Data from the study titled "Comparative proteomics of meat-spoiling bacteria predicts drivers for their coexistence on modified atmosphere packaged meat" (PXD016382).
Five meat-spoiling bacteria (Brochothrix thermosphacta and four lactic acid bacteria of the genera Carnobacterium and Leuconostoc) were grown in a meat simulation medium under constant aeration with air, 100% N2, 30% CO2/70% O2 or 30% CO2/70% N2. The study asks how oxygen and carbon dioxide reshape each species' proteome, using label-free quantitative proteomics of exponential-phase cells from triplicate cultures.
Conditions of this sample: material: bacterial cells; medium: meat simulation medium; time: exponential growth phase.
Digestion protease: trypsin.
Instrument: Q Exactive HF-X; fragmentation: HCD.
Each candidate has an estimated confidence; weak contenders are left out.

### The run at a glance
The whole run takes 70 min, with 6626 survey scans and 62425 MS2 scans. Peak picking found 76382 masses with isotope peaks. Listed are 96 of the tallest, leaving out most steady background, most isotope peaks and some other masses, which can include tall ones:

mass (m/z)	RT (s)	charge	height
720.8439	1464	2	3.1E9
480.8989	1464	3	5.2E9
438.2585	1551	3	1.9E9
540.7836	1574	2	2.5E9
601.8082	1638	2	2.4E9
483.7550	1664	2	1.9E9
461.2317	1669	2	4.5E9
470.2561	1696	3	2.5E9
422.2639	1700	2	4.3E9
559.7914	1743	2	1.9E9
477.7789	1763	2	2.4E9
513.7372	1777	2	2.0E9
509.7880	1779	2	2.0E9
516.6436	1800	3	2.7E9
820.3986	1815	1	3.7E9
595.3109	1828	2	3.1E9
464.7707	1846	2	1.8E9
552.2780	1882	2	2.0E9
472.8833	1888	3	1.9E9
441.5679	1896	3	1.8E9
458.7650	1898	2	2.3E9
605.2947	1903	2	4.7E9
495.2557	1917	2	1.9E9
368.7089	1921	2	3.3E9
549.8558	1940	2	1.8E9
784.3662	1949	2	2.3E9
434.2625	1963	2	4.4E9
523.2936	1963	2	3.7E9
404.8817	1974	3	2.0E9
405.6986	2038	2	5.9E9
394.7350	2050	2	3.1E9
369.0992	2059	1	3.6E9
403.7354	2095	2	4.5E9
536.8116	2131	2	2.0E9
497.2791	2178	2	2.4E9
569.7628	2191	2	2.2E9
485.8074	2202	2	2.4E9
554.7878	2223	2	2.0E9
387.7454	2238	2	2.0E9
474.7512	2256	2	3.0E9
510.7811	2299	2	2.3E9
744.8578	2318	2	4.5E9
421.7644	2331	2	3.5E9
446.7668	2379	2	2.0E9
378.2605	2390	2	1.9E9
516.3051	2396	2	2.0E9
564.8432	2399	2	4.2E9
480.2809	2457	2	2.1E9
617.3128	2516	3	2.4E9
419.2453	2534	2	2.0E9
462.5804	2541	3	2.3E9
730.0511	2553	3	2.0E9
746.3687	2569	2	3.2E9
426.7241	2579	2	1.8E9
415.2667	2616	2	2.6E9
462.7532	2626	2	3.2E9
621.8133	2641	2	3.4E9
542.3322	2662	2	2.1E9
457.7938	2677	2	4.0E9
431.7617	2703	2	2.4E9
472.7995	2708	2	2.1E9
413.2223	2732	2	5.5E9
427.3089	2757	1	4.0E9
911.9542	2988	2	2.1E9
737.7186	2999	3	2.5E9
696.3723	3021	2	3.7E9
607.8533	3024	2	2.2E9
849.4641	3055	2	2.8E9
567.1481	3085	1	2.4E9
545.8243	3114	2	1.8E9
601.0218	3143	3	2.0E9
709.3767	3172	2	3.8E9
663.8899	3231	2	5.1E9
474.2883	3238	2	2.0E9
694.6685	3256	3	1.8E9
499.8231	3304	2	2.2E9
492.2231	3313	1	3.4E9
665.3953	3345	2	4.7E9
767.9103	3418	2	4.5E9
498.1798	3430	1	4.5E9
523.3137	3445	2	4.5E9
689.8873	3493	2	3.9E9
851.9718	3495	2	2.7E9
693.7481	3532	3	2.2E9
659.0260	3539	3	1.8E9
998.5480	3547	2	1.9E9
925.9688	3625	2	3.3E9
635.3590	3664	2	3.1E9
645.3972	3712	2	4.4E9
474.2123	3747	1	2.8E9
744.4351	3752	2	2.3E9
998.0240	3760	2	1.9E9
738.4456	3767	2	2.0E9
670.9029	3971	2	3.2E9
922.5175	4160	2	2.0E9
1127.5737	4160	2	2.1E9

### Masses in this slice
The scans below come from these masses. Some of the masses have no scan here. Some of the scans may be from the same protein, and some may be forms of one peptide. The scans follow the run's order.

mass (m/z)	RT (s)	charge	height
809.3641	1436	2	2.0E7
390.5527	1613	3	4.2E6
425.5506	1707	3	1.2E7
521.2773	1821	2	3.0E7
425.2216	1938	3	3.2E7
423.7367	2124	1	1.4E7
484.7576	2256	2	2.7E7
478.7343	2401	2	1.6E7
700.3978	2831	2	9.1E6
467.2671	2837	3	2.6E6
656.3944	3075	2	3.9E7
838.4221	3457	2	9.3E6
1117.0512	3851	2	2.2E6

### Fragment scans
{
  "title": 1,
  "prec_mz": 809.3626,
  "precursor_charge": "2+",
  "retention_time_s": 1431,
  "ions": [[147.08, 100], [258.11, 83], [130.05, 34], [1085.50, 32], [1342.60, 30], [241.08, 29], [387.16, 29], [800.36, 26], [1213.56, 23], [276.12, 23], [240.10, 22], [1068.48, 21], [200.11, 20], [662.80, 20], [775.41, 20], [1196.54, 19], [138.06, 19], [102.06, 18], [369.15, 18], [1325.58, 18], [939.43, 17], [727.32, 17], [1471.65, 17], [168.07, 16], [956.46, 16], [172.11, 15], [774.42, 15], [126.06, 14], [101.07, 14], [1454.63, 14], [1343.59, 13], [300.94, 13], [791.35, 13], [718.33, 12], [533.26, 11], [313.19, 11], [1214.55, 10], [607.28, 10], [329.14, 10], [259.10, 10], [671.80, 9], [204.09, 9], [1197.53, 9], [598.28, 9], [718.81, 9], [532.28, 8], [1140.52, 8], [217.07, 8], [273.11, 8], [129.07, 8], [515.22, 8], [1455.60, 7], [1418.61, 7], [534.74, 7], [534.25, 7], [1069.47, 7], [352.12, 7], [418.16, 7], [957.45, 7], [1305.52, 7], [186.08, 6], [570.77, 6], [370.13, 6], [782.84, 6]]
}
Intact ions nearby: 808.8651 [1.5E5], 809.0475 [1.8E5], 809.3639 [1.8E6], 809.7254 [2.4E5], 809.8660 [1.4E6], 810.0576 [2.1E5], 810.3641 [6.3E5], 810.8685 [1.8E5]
Candidate sequences:
1. QAIERDNEEQEEQ (prob. 0.99)
From: 5-bromo-4-chloroindolyl phosphate hydrolysis family protein (RAK27_16025, A0AAW9JTI7)
Identified fragments: 101.07 (a1); 102.06 (imm. E); 129.07 (y1-H2O); 130.05 (y1-NH3); 147.08 (y1); 172.11 (a2); 200.11 (b2); 258.11 (y2-H2O); 259.10 (y2-NH3); 276.12 (y2); 313.19 (b3); 387.16 (y3-H2O); 515.22 (y4-H2O); 534.25 (b9-H2O++); 534.74 (b9-NH3++); 598.28 (b10-H2O++); 607.28 (b10++); 662.80 (b11-H2O++); 671.80 (b11++); 727.32 (b12-H2O++); 800.36 (precursor-H2O++); 939.43 (b8-NH3); 956.46 (b8); 1068.48 (b9-NH3); 1085.50 (b9); 1196.54 (b10-NH3); 1213.56 (b10); 1305.52 (y10); 1325.58 (b11-NH3); 1342.60 (b11); 1418.61 (y11); 1454.63 (b12-NH3); 1471.65 (b12)

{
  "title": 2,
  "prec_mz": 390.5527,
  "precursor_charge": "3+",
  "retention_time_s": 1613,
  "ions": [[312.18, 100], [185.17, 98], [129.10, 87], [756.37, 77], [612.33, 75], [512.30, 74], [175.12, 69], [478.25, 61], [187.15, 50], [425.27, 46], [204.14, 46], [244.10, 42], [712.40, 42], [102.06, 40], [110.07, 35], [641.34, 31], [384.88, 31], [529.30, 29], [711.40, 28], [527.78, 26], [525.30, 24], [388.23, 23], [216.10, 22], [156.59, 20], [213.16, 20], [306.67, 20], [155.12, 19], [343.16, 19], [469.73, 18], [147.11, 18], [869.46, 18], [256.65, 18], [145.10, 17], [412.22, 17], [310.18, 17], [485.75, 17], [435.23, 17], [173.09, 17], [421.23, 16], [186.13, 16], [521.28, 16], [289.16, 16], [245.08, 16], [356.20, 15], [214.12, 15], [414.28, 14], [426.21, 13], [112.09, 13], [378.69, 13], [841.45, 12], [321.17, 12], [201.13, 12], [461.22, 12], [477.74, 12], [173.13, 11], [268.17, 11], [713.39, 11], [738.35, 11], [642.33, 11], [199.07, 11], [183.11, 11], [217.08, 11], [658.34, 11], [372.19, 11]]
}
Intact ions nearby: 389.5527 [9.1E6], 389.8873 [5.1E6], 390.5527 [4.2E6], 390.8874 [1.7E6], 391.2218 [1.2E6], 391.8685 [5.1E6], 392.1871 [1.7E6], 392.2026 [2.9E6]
Candidate sequences:
1. KATIDESLHR (prob. 0.99)
From: 5-bromo-4-chloroindolyl phosphate hydrolysis family protein (RAK27_16025, A0AAW9JTI7)
Identified fragments: 102.06 (imm. E); 110.07 (imm. H); 112.09 (imm. R-NH3); 156.59 (y2++); 175.12 (y1); 183.11 (b2-NH3); 256.65 (y4++); 312.18 (y2); 321.17 (y5++); 378.69 (y6++); 384.88 (precursor-NH3+++); 414.28 (b4); 421.23 (b8-NH3++); 425.27 (y3); 435.23 (y7++); 485.75 (y8++); 512.30 (y4); 521.28 (y9++); 529.30 (b5); 641.34 (y5); 658.34 (b6); 738.35 (y6-H2O); 756.37 (y6); 841.45 (b8-NH3); 869.46 (y7)
Probably mixed in: IVNEVSHVNR/3 at m/z 389.55, with 213.16 (b2); 289.16 (y2); 388.23 (y3); 525.30 (y4); 612.33 (y5); 711.40 (y6)

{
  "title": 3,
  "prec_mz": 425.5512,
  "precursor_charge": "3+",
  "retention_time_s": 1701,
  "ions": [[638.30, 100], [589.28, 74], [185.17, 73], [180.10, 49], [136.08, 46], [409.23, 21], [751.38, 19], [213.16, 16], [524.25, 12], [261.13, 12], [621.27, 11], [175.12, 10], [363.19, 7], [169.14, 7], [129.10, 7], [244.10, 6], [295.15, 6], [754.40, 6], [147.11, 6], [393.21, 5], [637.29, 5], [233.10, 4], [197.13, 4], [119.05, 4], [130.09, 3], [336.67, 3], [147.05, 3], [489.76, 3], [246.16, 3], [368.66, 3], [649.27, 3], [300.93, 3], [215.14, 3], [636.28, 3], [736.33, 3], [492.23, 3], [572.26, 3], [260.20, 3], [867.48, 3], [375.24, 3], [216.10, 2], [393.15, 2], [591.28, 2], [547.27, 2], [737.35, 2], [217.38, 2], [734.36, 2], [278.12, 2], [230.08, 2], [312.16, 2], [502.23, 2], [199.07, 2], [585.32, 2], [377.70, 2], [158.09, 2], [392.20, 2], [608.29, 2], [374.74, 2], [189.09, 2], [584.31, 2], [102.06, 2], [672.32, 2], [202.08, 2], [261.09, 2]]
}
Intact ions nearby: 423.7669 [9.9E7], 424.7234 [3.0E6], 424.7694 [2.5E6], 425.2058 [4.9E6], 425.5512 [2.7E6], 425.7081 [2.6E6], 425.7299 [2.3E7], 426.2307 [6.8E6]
Candidate sequences:
1. YNEINNHEIK as its M+1 isotope (prob. 0.75)
From: 5-bromo-4-chloroindolyl phosphate hydrolysis family protein (RAK27_16025, A0AAW9JTI7), if the peptide is right
Identified fragments: 102.06 (imm. E); 129.10 (y1-H2O); 130.09 (y1-NH3); 136.08 (imm. Y); 147.11 (y1); 260.20 (y2); 261.09 (b2-NH3); 278.12 (b2); 312.16 (y5-NH3++); 377.70 (y6++); 489.76 (y8-H2O++); 502.23 (b4-H2O); 547.27 (y9-NH3++); 754.40 (y6); 867.48 (y7)

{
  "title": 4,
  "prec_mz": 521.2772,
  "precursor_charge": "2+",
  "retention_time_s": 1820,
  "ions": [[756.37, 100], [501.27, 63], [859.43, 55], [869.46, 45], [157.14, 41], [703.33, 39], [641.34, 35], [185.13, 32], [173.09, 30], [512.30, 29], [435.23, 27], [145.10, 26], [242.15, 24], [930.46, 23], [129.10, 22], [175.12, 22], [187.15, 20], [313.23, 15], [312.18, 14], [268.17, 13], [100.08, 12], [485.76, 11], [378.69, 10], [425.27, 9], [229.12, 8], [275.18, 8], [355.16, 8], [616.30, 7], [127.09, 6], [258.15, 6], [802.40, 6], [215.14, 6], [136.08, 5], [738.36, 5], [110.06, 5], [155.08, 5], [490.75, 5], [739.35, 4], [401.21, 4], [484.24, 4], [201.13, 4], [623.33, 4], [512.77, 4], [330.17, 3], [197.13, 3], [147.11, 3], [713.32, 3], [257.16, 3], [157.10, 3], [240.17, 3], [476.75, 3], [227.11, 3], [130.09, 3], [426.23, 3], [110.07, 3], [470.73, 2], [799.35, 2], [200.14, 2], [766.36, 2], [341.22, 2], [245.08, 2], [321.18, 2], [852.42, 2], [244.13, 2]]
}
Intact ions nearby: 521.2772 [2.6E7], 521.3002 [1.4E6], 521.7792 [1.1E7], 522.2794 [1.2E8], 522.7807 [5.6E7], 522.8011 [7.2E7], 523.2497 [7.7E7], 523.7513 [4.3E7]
Relative to scan 2, the neutral mass is about 128.10 Da lighter. The peaks in common include scan 2's y4, y5, y5++, y6, y6++, y7, y7++ and y8++. Moved by the same mass: scan 2's b5 to 401.21 (b4 here).
Candidate sequences:
1. ATIDESLHR (prob. 0.99)
From: 5-bromo-4-chloroindolyl phosphate hydrolysis family protein (RAK27_16025, A0AAW9JTI7)
Identified fragments: 110.07 (imm. H); 145.10 (a2); 155.08 (b2-H2O); 173.09 (b2); 175.12 (y1); 187.15 (internal TI-CO); 197.13 (internal TI-H2O); 201.13 (internal SL); 215.14 (internal TI); 229.12 (internal ID); 245.08 (internal DE); 268.17 (b3-H2O); 312.18 (y2); 321.18 (y5++); 330.17 (internal TID); 378.69 (y6++); 401.21 (b4); 425.27 (y3); 426.23 (y7-H2O++); 435.23 (y7++); 476.75 (y8-H2O++); 485.76 (y8++); 512.30 (y4); 623.33 (y5-H2O); 641.34 (y5); 738.36 (y6-H2O); 739.35 (y6-NH3); 756.37 (y6); 869.46 (y7)
Probably mixed in: LAGVSDPEQK/2 at m/z 522.28, with 147.11 (y1); 185.13 (b2); 242.15 (b3); 275.18 (y2); 341.22 (b4); 501.27 (y4); 616.30 (y5); 703.33 (y6); 802.40 (y7); 859.43 (y8); 930.46 (y9)

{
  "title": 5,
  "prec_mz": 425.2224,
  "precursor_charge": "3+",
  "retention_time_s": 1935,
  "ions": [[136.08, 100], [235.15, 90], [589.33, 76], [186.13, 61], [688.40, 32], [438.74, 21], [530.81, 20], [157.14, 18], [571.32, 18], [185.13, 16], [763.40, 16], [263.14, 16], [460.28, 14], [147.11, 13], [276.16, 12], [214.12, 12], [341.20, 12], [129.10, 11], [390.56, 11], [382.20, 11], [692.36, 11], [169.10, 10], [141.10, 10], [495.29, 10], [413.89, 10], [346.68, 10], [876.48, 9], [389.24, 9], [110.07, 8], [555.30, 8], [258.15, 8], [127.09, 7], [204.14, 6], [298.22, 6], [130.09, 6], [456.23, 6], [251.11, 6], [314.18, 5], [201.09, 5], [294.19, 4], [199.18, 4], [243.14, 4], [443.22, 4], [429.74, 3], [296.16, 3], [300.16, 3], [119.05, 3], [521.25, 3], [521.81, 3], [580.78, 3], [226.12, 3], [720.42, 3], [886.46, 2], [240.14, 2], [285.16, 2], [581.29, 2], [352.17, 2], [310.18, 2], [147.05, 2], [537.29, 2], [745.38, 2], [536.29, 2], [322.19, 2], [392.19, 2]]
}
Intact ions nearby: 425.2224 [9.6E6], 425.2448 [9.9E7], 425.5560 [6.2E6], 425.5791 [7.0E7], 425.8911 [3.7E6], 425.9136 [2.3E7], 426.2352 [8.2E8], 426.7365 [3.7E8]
Candidate sequences:
1. LTEDKETFYK (prob. 0.55)
2. IDQREDQLEK (prob. 0.10)
The evidence is split between these peptides.
From: 5-bromo-4-chloroindolyl phosphate hydrolysis family protein (RAK27_16025, A0AAW9JTI7), if the peptide is right
Identified fragments for the leading candidate: 130.09 (y1-NH3); 136.08 (imm. Y); 147.11 (y1); 310.18 (y2); 521.25 (y8-H2O++); 580.78 (y9++)

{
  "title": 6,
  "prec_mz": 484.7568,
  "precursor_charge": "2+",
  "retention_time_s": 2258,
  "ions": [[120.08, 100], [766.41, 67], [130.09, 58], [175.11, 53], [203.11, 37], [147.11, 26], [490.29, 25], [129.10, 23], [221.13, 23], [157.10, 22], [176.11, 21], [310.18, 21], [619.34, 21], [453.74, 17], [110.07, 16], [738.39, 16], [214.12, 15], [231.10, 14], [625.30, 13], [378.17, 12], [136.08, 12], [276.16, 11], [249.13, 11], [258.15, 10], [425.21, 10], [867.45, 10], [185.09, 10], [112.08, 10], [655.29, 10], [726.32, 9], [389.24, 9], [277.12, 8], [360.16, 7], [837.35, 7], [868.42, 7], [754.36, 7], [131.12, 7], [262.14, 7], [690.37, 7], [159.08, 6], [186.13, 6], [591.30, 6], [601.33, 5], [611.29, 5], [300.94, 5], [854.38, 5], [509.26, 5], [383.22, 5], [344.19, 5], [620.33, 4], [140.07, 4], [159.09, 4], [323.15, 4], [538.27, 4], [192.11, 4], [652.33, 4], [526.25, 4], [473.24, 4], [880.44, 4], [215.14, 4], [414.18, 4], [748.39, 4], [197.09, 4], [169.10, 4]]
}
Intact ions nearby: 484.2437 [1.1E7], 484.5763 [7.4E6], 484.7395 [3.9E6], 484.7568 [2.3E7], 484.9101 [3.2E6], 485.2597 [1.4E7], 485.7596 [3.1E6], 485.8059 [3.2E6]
Candidate sequences:
1. TTFETLEK (prob. 0.99)
From: 5-bromo-4-chloroindolyl phosphate hydrolysis family protein (RAK27_16025, A0AAW9JTI7)
Identified fragments: 120.08 (imm. F); 129.10 (y1-H2O); 130.09 (y1-NH3); 147.11 (y1); 175.11 (a2); 185.09 (b2-H2O); 203.11 (b2); 215.14 (internal TL); 221.13 (internal TF-CO); 249.13 (internal TF); 258.15 (y2-H2O); 276.16 (y2); 277.12 (internal FE); 360.16 (internal TFE-H2O); 378.17 (internal TFE); 389.24 (y3); 490.29 (y4); 601.33 (y5-H2O); 619.34 (y5); 748.39 (y6-H2O); 766.41 (y6); 867.45 (y7)
Probably mixed in: TEISFSER/2 at m/z 484.74, with 344.19 (b3); 538.27 (y4); 625.30 (y5); 738.39 (y6)

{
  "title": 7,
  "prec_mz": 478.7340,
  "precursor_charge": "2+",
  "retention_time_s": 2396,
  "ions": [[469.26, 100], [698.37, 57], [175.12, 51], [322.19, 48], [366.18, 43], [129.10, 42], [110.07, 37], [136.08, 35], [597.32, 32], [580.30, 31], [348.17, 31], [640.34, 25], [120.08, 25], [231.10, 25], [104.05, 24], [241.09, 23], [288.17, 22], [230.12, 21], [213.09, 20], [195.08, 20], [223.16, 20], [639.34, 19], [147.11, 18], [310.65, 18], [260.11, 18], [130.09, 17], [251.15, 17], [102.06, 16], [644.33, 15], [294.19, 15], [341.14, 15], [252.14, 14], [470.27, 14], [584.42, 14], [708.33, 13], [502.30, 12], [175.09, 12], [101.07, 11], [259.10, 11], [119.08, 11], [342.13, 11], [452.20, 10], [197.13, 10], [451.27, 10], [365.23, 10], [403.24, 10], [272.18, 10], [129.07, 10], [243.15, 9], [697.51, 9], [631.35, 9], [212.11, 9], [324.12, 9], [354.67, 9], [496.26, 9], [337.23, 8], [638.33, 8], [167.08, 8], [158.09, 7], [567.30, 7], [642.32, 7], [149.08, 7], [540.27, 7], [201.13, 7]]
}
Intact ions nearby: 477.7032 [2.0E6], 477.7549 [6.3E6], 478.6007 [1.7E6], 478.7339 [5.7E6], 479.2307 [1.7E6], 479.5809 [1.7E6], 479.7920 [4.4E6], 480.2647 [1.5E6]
Candidate sequences:
1. EETQFFR (prob. 0.99)
From: 5-bromo-4-chloroindolyl phosphate hydrolysis family protein (RAK27_16025, A0AAW9JTI7)
Identified fragments: 101.07 (imm. Q); 102.06 (a1); 120.08 (imm. F); 158.09 (y1-NH3); 175.12 (y1); 231.10 (a2); 241.09 (b2-H2O); 259.10 (b2); 322.19 (y2); 342.13 (b3-H2O); 469.26 (y3); 580.30 (y4-NH3); 597.32 (y4); 698.37 (y5)
Probably mixed in: KDEPTAYEVLDR/3 at m/z 479.25, with 403.24 (y3); 502.30 (y4); 631.35 (y5); 642.32 (b6)

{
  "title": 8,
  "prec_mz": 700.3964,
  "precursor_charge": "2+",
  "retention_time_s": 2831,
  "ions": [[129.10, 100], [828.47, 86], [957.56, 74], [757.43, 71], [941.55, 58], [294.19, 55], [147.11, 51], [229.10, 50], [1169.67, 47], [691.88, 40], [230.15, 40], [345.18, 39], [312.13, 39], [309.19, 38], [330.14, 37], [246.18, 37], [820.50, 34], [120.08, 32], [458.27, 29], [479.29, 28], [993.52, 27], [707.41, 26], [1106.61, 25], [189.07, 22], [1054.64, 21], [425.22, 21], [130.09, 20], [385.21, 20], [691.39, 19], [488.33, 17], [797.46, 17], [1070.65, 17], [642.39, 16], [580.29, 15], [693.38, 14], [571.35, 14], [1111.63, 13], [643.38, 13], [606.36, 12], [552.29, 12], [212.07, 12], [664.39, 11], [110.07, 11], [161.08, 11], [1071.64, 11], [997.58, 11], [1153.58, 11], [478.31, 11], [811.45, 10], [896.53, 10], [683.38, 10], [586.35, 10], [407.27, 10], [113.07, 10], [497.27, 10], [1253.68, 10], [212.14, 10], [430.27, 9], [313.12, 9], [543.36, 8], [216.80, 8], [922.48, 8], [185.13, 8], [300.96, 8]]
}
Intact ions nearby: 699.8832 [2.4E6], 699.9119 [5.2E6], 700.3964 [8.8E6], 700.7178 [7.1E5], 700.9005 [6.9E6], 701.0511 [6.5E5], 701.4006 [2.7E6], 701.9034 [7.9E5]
Candidate sequences:
1. NNTIHLTQALFK (prob. 0.99)
From: 5-bromo-4-chloroindolyl phosphate hydrolysis family protein (RAK27_16025, A0AAW9JTI7)
Identified fragments: 110.07 (imm. H); 120.08 (imm. F); 129.10 (y1-H2O); 130.09 (y1-NH3); 147.11 (y1); 185.13 (internal AL); 212.07 (b2-NH3); 229.10 (b2); 294.19 (y2); 312.13 (b3-H2O); 313.12 (b3-NH3); 330.14 (b3); 407.27 (y3); 425.22 (b4-H2O); 478.31 (y4); 479.29 (y8++); 497.27 (b9++); 552.29 (a5); 580.29 (b5); 586.35 (y10++); 606.36 (y5); 643.38 (y11++); 691.39 (precursor-H2O++); 691.88 (precursor-NH3++); 693.38 (b6); 707.41 (y6); 820.50 (y7); 922.48 (b8); 957.56 (y8); 993.52 (b9); 1070.65 (y9); 1106.61 (b10); 1253.68 (b11)
Probably mixed in: TKDILAGPDILSR/2 at m/z 699.91, with 230.15 (b2); 345.18 (b3); 458.27 (b4); 488.33 (y4); 571.35 (b5); 642.39 (b6); 757.43 (y7); 828.47 (y8); 941.55 (y9); 1054.64 (y10); 1169.67 (y11)

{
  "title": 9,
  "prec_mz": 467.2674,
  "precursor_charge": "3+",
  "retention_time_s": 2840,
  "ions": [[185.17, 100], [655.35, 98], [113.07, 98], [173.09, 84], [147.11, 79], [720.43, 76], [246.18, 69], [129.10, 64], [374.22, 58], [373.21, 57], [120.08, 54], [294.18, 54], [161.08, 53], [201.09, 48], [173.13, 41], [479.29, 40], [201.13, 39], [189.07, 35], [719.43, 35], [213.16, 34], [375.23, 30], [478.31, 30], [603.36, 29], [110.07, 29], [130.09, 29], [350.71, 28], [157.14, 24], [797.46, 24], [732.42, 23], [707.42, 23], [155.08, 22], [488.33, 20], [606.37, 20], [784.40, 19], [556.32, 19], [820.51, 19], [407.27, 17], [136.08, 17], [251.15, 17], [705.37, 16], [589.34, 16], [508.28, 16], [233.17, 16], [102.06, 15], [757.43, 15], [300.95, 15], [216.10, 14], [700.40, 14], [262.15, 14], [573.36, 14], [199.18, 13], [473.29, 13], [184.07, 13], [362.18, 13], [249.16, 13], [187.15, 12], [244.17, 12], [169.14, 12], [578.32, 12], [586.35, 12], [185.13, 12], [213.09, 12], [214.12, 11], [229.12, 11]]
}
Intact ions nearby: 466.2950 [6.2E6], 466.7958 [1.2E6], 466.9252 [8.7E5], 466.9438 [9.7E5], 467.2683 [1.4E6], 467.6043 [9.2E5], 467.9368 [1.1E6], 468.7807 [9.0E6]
Same neutral mass as scan 8, in a different charge state and at about the same time. Recurring here: that scan's y2, y3, y4, y5, y6, y7, y8++ and y10++.
Candidate sequences:
1. NNTIHLTQALFK (prob. 0.99)
From: 5-bromo-4-chloroindolyl phosphate hydrolysis family protein (RAK27_16025, A0AAW9JTI7)
Identified fragments: 110.07 (imm. H); 120.08 (imm. F); 129.10 (y1-H2O); 130.09 (y1-NH3); 147.11 (y1); 294.18 (y2); 407.27 (y3); 478.31 (y4); 479.29 (y8++); 586.35 (y10++); 589.34 (y5-NH3); 606.37 (y5); 700.40 (precursor++); 707.42 (y6); 820.51 (y7)

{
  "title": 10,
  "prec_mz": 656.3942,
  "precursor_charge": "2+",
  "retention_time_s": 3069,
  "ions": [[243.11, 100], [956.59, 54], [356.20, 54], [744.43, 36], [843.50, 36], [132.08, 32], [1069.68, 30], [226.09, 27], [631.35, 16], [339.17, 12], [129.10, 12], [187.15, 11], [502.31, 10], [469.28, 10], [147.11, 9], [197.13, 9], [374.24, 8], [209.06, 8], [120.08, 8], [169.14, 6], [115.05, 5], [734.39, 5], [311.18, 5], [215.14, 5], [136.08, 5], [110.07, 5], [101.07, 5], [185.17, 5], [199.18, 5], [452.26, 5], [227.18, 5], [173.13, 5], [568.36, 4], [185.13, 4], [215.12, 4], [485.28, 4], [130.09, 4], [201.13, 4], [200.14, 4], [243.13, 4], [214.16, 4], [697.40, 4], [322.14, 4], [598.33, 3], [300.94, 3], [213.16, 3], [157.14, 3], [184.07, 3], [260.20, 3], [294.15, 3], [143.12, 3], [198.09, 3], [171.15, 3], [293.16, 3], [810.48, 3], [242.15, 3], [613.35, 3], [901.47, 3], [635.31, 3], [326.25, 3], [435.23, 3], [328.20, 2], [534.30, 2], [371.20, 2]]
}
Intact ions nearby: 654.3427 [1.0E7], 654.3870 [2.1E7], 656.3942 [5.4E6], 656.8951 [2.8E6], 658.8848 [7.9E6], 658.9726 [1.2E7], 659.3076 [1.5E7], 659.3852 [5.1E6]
Candidate sequences:
1. NQILVLEQNLK (prob. 0.99)
From: 5-bromo-4-chloroindolyl phosphate hydrolysis family protein (RAK27_16025, A0AAW9JTI7)
Identified fragments: 101.07 (imm. Q); 129.10 (y1-H2O); 130.09 (y1-NH3); 147.11 (y1); 185.17 (internal LV-CO); 199.18 (internal IL-CO); 213.16 (internal LV); 214.16 (internal QI-CO); 215.12 (a2); 226.09 (b2-NH3); 227.18 (internal IL); 242.15 (internal QI); 243.11 (b2); 260.20 (y2); 326.25 (internal ILV); 328.20 (a3); 339.17 (b3-NH3); 356.20 (b3); 371.20 (internal LEQ); 374.24 (y3); 452.26 (b4-NH3); 469.28 (b4); 485.28 (y4-NH3); 502.31 (y4); 568.36 (b5); 631.35 (y5); 744.43 (y6); 810.48 (b7); 843.50 (y7); 956.59 (y8); 1069.68 (y9)

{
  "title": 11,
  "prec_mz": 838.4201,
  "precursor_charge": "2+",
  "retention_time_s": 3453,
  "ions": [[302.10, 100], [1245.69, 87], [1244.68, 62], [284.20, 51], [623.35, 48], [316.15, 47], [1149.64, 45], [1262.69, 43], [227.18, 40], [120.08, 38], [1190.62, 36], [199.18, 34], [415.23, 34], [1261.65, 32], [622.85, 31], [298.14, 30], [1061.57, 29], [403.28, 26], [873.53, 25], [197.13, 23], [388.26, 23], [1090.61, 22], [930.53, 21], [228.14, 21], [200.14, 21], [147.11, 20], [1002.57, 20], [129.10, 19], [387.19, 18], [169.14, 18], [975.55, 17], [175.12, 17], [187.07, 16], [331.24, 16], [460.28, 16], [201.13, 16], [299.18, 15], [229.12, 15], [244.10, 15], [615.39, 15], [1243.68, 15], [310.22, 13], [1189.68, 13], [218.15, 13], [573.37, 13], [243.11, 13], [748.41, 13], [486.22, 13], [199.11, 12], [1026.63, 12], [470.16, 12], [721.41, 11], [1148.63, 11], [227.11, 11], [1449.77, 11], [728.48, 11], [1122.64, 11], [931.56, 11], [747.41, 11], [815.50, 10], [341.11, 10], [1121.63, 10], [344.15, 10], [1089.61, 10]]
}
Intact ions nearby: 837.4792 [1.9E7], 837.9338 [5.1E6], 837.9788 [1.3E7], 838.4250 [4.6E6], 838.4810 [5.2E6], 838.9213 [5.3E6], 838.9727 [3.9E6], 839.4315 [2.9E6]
Candidate sequences:
1. ADDLAEMDLEIELAK (prob. 0.99)
From: 5-bromo-4-chloroindolyl phosphate hydrolysis family protein (RAK27_16025, A0AAW9JTI7)
Identified fragments: 129.10 (y1-H2O); 147.11 (y1); 187.07 (b2); 200.14 (y2-H2O); 201.13 (y2-NH3); 218.15 (y2); 302.10 (b3); 331.24 (y3); 344.15 (internal DDL); 460.28 (y4); 486.22 (b5); 573.37 (y5); 815.50 (y7); 930.53 (y8); 1061.57 (y9); 1190.62 (y10); 1261.65 (y11)
Probably mixed in: DSIVIFEGELASLKR/2 at m/z 838.98, with 175.12 (y1); 316.15 (b3); 873.53 (y8); 1002.57 (y9); 1149.64 (y10)

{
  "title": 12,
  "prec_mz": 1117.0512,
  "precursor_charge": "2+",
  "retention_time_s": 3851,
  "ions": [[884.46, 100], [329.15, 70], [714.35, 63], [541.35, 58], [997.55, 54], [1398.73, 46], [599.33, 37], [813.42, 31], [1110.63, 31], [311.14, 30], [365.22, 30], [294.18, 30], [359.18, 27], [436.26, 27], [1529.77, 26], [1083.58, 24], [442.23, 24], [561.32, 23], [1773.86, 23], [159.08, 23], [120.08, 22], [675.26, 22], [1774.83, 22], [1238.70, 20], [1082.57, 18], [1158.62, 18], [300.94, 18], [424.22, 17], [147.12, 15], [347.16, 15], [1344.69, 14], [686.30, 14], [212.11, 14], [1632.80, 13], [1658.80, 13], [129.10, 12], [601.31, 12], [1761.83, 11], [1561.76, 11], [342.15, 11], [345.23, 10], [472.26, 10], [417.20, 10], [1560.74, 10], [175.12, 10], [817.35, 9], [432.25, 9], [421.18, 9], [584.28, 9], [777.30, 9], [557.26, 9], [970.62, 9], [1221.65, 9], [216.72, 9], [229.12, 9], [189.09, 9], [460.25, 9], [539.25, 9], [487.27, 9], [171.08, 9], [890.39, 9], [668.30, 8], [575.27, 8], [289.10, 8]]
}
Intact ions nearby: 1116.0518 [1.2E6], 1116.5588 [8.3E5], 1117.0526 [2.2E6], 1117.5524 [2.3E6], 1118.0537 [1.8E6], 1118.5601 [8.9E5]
Candidate sequences:
1. SASTIDEMC[Carbamidomethyl]QLIAVDYAAFK (prob. 0.90)
From: 5-bromo-4-chloroindolyl phosphate hydrolysis family protein (RAK27_16025, A0AAW9JTI7)
Identified fragments: 120.08 (imm. F); 129.10 (y1-H2O); 147.12 (y1); 159.08 (b2); 171.08 (internal ST-H2O); 189.09 (internal ST); 229.12 (internal ID); 289.10 (internal C[Carbamidomethyl]Q); 294.18 (y2); 329.15 (b4-H2O); 347.16 (b4); 365.22 (y3); 417.20 (internal STID); 421.18 (internal DYAA); 432.25 (a5); 436.26 (y4); 442.23 (b5-H2O); 460.25 (b5); 557.26 (b6-H2O); 575.27 (b6); 599.33 (y5); 686.30 (b7-H2O); 714.35 (y6); 813.42 (y7); 817.35 (b8-H2O); 884.46 (y8); 997.55 (y9); 1110.63 (y10); 1238.70 (y11); 1398.73 (y12); 1529.77 (y13); 1773.86 (y15)

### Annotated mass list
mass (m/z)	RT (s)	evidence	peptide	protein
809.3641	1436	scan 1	QAIERDNEEQEEQ	5-bromo-4-chloroindolyl phosphate hydrolysis family protein (A0AAW9JTI7)
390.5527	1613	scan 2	KATIDESLHR	5-bromo-4-chloroindolyl phosphate hydrolysis family protein (A0AAW9JTI7)
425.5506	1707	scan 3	YNEINNHEIK as its M+1 isotope (uncertain)	5-bromo-4-chloroindolyl phosphate hydrolysis family protein (A0AAW9JTI7), if the peptide is right
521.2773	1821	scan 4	ATIDESLHR	5-bromo-4-chloroindolyl phosphate hydrolysis family protein (A0AAW9JTI7)
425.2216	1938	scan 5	LTEDKETFYK (uncertain)	5-bromo-4-chloroindolyl phosphate hydrolysis family protein (A0AAW9JTI7), if the peptide is right
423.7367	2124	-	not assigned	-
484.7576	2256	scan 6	TTFETLEK	5-bromo-4-chloroindolyl phosphate hydrolysis family protein (A0AAW9JTI7)
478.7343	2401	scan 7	EETQFFR	5-bromo-4-chloroindolyl phosphate hydrolysis family protein (A0AAW9JTI7)
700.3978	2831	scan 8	NNTIHLTQALFK	5-bromo-4-chloroindolyl phosphate hydrolysis family protein (A0AAW9JTI7)
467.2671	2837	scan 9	NNTIHLTQALFK	5-bromo-4-chloroindolyl phosphate hydrolysis family protein (A0AAW9JTI7)
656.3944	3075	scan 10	NQILVLEQNLK	5-bromo-4-chloroindolyl phosphate hydrolysis family protein (A0AAW9JTI7)
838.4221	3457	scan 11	ADDLAEMDLEIELAK	5-bromo-4-chloroindolyl phosphate hydrolysis family protein (A0AAW9JTI7)
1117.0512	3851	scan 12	SASTIDEMC[Carbamidomethyl]QLIAVDYAAFK	5-bromo-4-chloroindolyl phosphate hydrolysis family protein (A0AAW9JTI7)

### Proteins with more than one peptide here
- Scans 1, 2, 4, 6, 7, 8, 9, 10, 11 and 12: 9 peptides of 5-bromo-4-chloroindolyl phosphate hydrolysis family protein (RAK27_16025, A0AAW9JTI7). These scans cover residues 66-75, 92-98, 106-116, 128-139 and 181-236 of its 236 residues. Scans 3 and 5 may belong here too.